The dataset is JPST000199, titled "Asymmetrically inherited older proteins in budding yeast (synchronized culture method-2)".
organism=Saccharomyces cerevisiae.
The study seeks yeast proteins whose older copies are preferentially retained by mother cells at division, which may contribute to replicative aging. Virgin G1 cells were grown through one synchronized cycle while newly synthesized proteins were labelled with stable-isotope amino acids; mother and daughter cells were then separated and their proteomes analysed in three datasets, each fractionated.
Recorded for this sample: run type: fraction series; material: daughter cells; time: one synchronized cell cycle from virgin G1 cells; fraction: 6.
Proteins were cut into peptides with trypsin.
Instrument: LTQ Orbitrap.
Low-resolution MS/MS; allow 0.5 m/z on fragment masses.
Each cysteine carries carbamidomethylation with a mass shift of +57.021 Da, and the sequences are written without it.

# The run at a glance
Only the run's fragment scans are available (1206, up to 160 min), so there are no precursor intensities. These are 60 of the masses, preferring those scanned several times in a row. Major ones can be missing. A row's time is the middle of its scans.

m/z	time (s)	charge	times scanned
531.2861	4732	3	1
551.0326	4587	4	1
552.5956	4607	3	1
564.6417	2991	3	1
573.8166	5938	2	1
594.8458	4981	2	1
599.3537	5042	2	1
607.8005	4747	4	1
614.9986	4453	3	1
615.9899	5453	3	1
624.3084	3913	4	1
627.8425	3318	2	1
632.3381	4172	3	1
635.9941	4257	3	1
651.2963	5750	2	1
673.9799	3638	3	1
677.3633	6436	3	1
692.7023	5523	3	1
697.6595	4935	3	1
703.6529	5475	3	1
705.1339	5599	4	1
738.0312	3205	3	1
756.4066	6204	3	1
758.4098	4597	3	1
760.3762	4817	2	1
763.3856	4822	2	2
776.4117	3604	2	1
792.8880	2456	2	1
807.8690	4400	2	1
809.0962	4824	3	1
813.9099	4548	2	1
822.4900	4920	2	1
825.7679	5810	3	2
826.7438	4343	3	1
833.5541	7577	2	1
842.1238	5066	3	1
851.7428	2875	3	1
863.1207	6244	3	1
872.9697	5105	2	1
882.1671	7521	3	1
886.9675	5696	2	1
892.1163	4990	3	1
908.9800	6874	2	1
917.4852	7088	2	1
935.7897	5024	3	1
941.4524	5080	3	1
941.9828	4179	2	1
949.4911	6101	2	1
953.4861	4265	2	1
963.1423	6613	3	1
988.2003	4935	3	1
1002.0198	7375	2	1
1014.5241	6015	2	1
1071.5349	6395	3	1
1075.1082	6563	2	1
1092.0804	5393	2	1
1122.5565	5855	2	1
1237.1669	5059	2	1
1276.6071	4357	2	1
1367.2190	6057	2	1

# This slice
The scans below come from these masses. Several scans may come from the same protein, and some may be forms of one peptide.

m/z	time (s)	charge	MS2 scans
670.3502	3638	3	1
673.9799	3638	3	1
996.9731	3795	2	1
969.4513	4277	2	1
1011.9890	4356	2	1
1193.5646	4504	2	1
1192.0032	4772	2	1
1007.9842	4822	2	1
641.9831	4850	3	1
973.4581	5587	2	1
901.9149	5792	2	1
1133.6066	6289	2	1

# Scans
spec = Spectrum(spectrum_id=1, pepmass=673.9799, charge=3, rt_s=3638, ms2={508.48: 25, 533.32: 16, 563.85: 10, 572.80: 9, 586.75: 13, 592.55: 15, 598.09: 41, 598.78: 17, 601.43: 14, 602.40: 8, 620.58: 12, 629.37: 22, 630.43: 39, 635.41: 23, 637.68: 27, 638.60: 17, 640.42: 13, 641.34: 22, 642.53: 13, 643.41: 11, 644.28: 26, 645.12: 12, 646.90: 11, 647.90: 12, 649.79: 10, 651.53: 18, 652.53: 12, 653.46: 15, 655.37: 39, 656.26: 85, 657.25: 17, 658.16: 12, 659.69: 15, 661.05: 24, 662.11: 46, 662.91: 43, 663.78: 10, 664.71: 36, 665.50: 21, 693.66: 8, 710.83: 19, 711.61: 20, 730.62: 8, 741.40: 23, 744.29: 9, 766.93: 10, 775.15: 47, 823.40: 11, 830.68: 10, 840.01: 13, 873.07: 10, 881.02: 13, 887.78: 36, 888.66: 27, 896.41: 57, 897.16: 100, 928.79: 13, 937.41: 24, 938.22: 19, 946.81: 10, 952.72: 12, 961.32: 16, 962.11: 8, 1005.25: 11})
Peaks accounted for:
mz,ion
533.32,y4
741.40,y6
508.48,y8^2
572.80,y9^2
710.83,y11^2
775.15,y12^2
896.41,y14^2
598.09,y14^3
640.42,b10^2
744.29,b12^2
881.02,b14^2
937.41,b15^2
Best match: VENEKFEENCAHSWIK
P(correct): 99%

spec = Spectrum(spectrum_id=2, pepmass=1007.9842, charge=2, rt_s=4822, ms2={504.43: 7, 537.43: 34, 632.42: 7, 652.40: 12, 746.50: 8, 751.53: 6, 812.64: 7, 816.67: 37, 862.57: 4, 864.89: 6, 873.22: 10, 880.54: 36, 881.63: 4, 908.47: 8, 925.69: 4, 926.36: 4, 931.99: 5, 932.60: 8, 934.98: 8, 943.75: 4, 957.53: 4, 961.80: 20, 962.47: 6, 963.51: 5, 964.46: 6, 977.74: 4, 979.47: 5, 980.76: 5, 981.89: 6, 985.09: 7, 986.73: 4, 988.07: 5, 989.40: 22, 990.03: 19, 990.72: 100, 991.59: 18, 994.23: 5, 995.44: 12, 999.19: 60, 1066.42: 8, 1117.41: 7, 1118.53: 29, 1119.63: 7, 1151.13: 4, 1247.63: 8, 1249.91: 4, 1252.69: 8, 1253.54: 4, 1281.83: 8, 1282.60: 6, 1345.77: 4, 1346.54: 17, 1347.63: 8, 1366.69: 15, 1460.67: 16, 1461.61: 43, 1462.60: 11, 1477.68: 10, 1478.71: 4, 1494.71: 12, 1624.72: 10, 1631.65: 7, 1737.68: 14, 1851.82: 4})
Peaks accounted for:
mz,ion
537.43,y4
652.40,y5
751.53,y6
880.54,y7
995.44,y8
1066.42,y9
1252.69,y10
1366.69,y11
1494.71,y12
816.67,y13^2
873.22,y14^2
908.47,y15^2
1478.71,b13
862.57,y7-18
1477.68,y12-17
504.43,b5-17
632.42,b6-17
746.50,b7-17
932.60,b8-17
1118.53,b10-17
1247.63,b11-17
1345.77,b12-18
1460.67,b13-18
1461.61,b13-17
1624.72,b14-17
1851.82,b16-17
999.19,parent-18^2
881.63,y7 13C
1119.63,b10-17 13C
1253.54,y10 13C
1462.60,b13-17 13C
Best match: QAAIHQNWADEVDYLNK
P(correct): 99%

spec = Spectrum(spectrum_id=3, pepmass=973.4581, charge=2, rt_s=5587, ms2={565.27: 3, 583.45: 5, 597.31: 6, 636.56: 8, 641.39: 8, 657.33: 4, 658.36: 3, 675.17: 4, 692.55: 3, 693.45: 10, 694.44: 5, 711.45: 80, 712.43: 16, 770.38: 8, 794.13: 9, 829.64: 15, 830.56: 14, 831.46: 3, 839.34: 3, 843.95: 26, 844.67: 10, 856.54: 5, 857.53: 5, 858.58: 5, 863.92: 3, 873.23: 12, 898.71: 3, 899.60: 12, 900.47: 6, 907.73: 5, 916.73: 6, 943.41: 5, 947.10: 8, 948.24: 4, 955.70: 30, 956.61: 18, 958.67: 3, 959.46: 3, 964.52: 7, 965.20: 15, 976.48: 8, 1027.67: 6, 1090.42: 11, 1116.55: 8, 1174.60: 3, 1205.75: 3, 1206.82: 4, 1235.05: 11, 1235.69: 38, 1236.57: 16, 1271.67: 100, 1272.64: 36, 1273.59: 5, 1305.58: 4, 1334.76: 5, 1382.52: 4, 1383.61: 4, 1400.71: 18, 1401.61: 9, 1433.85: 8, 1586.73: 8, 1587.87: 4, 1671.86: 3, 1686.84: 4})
Peaks accounted for:
mz,ion
641.39,y5
770.38,y6
899.60,y7
1027.67,y8
1174.60,y9
1271.67,y10
636.56,y10^2
1400.71,y11
1586.73,y12
794.13,y12^2
829.64,y13^2
873.23,y14^2
675.17,b6
1305.58,b11
657.33,b6-18
964.52,parent-18^2
900.47,y7 13C
1272.64,y10 13C
1401.61,y11 13C
1587.87,y12 13C
Best match: NSSAWEPFKEEFFTAR
P(correct): 99%

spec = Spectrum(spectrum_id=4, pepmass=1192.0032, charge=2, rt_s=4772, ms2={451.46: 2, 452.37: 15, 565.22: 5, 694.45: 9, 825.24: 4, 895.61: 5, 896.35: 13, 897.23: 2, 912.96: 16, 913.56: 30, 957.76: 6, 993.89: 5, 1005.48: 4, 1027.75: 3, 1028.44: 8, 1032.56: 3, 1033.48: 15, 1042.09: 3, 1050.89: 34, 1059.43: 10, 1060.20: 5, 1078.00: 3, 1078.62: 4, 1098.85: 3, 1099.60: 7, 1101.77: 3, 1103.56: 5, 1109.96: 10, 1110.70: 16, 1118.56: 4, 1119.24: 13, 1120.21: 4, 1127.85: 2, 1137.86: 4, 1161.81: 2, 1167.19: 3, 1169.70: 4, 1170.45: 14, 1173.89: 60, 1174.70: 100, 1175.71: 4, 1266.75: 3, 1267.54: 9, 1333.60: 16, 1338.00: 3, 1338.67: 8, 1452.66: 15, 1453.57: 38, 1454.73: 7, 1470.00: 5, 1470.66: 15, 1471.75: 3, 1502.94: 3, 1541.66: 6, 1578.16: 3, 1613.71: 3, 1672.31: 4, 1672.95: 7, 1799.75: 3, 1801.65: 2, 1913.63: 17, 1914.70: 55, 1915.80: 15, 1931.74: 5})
Peaks accounted for:
mz,ion
452.37,y4
1028.44,y8
1099.60,y9
1170.45,y10
1333.60,y11
1541.66,y13
1801.65,y15
993.89,y17^2
1931.74,b16
1119.24,y19-18^2
565.22,b5-17
694.45,b6-17
825.24,b7-17
896.35,b8-17
1032.56,b9-18
1033.48,b9-17
1267.54,b11-17
1338.67,b12-17
1613.71,b14-17
1799.75,b15-17
1913.63,b16-18
1914.70,b16-17
913.56,y7 or b8
1059.43,y18^2 or b18^2
1452.66,b13-18 or y12-18
1453.57,b13-17 or y12-17
1470.66,y12 or b13
897.23,b8-17 13C
Best match: QHMANEMAHYAADCWDGELK(+6)
P(correct): 99%

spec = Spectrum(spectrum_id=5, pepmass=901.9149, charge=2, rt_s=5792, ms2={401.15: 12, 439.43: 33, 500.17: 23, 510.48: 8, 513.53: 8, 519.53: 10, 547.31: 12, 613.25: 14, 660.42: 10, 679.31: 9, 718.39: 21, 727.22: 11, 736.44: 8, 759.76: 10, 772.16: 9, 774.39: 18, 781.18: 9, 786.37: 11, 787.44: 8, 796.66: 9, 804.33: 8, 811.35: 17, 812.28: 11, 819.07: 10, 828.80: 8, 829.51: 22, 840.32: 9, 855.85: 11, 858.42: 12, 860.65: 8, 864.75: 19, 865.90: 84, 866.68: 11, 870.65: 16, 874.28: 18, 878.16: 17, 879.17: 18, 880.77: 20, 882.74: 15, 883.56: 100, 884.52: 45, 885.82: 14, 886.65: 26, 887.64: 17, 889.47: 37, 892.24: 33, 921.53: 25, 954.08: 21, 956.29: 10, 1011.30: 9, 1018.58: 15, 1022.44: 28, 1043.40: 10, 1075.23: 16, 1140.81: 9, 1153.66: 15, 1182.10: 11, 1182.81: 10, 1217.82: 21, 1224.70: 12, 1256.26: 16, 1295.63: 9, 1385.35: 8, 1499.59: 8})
Peaks accounted for:
mz,ion
547.31,y4
660.42,y5
774.39,y6
921.53,y7
1022.44,y8
1153.66,y9
1224.70,y10
1295.63,y11
781.18,b7
1385.35,b12
1499.59,b13
401.15,y3-17
1011.30,b9-18
Best match: CVTFAAMTFNIENER
P(correct): 99%

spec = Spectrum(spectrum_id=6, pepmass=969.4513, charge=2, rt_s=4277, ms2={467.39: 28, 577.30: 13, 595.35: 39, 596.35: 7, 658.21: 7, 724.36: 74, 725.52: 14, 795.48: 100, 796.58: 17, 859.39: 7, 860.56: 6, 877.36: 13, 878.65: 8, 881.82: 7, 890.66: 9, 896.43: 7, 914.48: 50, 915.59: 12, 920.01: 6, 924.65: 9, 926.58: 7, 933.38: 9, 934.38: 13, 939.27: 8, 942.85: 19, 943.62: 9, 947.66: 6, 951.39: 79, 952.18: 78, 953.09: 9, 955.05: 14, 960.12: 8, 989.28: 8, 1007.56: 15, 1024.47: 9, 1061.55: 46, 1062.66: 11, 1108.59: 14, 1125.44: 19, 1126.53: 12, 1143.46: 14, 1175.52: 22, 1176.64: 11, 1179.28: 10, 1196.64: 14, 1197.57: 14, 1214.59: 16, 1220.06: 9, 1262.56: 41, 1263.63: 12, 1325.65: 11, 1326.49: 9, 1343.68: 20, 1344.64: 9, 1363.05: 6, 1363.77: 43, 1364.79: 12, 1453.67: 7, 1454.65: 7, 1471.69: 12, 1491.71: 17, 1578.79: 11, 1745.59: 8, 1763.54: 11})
Peaks accounted for:
mz,ion
914.48,y7
1061.55,y8
1175.52,y9
1262.56,y10
1363.77,y11
1491.71,y12
1578.79,y13
890.66,y15^2
877.36,b9
1024.47,b10
896.43,y7-18
658.21,b7-18
859.39,b9-18
915.59,y7 13C
1062.66,y8 13C
1176.64,y9 13C
1263.63,y10 13C
1364.79,y11 13C
Best match: ASNSSQTSNFLAEQYER(+6)
P(correct): 99%

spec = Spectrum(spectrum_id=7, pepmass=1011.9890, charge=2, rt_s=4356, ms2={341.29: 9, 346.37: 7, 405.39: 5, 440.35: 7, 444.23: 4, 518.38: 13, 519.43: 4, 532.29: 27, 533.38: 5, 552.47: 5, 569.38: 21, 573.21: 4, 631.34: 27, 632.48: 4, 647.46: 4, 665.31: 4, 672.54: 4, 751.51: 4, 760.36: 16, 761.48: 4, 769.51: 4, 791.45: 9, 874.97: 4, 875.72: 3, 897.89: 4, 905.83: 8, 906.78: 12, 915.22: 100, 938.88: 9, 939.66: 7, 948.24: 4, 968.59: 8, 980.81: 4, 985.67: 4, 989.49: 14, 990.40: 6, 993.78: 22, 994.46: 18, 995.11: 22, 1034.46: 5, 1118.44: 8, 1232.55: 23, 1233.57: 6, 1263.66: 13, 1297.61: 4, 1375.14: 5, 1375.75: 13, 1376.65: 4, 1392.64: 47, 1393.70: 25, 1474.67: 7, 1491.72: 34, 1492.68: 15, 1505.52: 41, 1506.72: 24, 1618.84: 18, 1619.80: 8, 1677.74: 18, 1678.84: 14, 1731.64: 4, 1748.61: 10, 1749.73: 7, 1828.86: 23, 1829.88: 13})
Peaks accounted for:
mz,ion
346.37,y3
532.29,y4
760.36,y6
989.49,y8
1118.44,y9
1232.55,y10
1505.52,y12
1618.84,y13
1828.86,y15
915.22,y15^2
405.39,b4
518.38,b5
791.45,b7
1034.46,b9
1263.66,b11
1491.72,b13
1677.74,b14
874.97,b15^2
938.88,b16^2
1474.67,b13-17
631.34,y5 or b6
1392.64,y11 or b12
519.43,b5 13C
533.38,y4 13C
761.48,y6 13C
990.40,y8 13C
1233.57,y10 13C
1492.68,b13 13C
1619.80,y13 13C
1678.84,b14 13C
1829.88,y15 13C
Best match: GHPIIICNENDEVWAQK
P(correct): 99%

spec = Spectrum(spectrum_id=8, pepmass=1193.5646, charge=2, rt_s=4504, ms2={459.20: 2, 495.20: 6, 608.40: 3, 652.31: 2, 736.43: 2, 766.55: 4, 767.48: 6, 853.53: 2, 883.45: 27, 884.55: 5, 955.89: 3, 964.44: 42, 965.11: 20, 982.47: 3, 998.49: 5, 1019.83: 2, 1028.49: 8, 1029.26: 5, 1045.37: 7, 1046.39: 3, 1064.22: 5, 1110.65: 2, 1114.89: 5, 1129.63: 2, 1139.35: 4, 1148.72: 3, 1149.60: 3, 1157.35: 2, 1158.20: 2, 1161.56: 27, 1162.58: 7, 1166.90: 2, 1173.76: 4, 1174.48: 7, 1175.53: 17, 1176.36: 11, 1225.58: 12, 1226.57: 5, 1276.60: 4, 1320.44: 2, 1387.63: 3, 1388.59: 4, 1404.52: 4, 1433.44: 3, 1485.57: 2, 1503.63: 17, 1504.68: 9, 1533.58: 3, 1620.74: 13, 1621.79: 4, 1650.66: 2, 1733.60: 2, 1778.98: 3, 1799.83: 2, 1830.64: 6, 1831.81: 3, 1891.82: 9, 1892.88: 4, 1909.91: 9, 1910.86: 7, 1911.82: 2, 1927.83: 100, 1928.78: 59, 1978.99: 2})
Peaks accounted for:
mz,ion
495.20,y4
608.40,y5
736.43,y6
883.45,y7
998.49,y8
1161.56,y9
1276.60,y10
1404.52,y11
1533.58,y12
767.48,y12^2
1620.74,y13
1733.60,y14
1927.83,y16
964.44,y16^2
1028.49,y17^2
1064.22,y18^2
459.20,b5
766.55,b8
853.53,b9
982.47,b10
1110.65,b11
1225.58,b12
1388.59,b13
1503.63,b14
1650.66,b15
1778.98,b16
1891.82,b17
1978.99,b18
1387.63,y11-17
1909.91,y16-18
1485.57,b14-18
884.55,y7 13C
1162.58,y9 13C
1226.57,b12 13C
1504.68,b14 13C
1621.79,y13 13C
1892.88,b17 13C
1928.78,y16 13C
Best match: ASTAKPPISEQDYDFQISCTK
P(correct): 99%

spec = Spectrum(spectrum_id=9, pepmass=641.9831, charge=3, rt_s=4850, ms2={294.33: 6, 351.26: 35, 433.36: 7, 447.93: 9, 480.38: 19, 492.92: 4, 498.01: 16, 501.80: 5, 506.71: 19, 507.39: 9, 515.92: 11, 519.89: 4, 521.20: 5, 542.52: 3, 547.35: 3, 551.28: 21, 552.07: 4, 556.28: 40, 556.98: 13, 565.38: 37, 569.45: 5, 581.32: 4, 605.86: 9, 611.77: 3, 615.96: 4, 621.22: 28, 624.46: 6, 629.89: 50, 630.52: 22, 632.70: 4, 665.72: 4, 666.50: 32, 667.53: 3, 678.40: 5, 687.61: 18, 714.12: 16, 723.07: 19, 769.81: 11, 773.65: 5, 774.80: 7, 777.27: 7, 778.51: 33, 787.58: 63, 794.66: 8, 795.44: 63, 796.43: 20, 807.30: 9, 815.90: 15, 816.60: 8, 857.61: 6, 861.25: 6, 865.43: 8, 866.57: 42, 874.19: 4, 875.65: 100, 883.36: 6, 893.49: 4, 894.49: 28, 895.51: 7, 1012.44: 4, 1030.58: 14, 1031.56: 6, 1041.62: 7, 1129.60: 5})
Peaks accounted for:
mz,ion
294.33,y2
351.26,y3
480.38,y4
551.28,y5
666.50,y6
795.44,y7
894.49,y8
447.93,y8^2
1041.62,y9
581.32,b5
883.36,b9
1030.58,b10
515.92,b10^2
1129.60,b11
629.89,b12^2
687.61,b13^2
723.07,b14^2
787.58,b15^2
815.90,b16^2
865.43,b9-18
506.71,b10-18^2
714.12,b14-18^2
667.53,y6 13C
895.51,y8 13C
1031.56,b10 13C
Best match: VHACIGGTSFVEDAEGLR(+6)
P(correct): 99%

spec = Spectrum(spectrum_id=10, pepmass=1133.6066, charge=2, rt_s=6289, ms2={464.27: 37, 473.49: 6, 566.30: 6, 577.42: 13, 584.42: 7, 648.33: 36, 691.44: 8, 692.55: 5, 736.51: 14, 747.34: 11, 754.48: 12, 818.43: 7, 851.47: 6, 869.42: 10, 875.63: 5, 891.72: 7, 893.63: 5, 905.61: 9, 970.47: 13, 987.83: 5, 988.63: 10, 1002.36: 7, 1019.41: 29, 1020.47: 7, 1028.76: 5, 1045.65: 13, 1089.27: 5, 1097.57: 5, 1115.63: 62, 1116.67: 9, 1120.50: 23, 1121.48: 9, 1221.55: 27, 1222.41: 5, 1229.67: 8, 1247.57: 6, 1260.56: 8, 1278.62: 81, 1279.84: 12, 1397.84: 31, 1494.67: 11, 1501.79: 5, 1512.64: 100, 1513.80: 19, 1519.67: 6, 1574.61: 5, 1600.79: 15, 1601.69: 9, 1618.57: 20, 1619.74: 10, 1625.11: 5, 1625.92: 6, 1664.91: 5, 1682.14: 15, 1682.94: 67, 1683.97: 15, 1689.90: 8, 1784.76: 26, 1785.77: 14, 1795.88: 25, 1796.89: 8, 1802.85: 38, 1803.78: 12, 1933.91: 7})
Peaks accounted for: -
Best match: not identified

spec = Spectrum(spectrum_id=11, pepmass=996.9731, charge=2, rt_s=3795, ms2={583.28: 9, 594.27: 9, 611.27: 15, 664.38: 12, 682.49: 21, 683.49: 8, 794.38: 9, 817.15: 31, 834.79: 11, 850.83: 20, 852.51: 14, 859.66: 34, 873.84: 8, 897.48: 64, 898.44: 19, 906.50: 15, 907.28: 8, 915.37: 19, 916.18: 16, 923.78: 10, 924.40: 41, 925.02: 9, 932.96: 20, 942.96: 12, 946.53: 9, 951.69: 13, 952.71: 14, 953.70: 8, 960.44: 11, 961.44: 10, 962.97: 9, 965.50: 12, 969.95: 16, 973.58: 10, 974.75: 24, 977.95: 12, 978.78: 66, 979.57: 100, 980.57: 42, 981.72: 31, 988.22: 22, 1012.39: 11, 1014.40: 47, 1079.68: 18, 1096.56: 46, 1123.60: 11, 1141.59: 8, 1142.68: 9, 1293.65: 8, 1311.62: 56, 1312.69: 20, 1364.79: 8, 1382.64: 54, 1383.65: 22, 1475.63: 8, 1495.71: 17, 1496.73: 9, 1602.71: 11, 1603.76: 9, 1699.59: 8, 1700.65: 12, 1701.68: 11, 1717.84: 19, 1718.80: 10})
Peaks accounted for:
mz,ion
897.48,y7
1012.39,y8
1141.59,y9
1311.62,y11
1382.64,y12
1495.71,y13
817.15,y14^2
611.27,b5
852.51,b8
1096.56,b10
1602.71,b14
1717.84,b15
859.66,b15^2
583.28,a5 or b11-18^2
664.38,b6-18 or y5-18
682.49,y5 or b6
1293.65,b12-18 or y11-18
988.22,parent-18^2
898.44,y7 13C
1312.69,y11 13C
1383.65,y12 13C
1496.73,y13 13C
1603.76,b14 13C
1718.80,b15 13C
Best match: CSIHLAGLEDSQYKDEK
P(correct): 99%

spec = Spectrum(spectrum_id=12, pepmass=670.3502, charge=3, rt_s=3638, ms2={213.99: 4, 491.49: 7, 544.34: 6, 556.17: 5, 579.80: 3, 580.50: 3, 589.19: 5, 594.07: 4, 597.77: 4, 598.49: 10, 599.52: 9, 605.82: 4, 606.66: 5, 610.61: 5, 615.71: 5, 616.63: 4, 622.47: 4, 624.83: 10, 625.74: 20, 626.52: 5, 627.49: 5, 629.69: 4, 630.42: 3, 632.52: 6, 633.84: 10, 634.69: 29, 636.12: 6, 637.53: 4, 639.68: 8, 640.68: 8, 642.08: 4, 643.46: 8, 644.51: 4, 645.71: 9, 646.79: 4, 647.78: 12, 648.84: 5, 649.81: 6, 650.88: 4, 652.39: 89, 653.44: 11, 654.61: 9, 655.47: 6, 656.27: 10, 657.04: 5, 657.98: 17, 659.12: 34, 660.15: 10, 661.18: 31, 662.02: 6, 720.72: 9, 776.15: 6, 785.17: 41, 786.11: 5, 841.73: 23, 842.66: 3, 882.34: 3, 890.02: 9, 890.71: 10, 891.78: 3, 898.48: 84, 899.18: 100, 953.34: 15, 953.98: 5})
Peaks accounted for:
mz,ion
544.34,y5
659.12,y6
491.49,y9^2
720.72,y13^2
785.17,y14^2
841.73,y15^2
898.48,y16^2
627.49,b11^2
660.15,y6 13C
Best match: NVNIEDITEPKPDKPSGR
P(correct): 98%

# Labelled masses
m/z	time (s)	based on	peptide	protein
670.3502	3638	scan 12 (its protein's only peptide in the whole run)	NVNIEDITEPKPDKPSGR	ESC2 (rests on one peptide)
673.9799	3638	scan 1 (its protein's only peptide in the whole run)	VENEKFEENCAHSWIK	COA6 (rests on one peptide)
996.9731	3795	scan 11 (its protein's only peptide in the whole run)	CSIHLAGLEDSQYKDEK	HMT1 (rests on one peptide)
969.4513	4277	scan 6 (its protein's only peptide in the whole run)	ASNSSQTSNFLAEQYER(+6)	SEC3 (rests on one peptide)
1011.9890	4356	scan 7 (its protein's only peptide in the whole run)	GHPIIICNENDEVWAQK	GFA1 (rests on one peptide)
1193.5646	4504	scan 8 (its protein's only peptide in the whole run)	ASTAKPPISEQDYDFQISCTK	PMT7 (rests on one peptide)
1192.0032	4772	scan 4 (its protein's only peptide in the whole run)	QHMANEMAHYAADCWDGELK(+6)	GRS1 (rests on one peptide)
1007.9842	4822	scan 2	QAAIHQNWADEVDYLNK	SPE2
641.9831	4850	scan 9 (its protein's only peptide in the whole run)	VHACIGGTSFVEDAEGLR(+6)	TIF1 (rests on one peptide)
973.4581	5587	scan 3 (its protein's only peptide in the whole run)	NSSAWEPFKEEFFTAR	MGR3 (rests on one peptide)
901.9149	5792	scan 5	CVTFAAMTFNIENER	ZWF1
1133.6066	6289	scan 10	unknown	-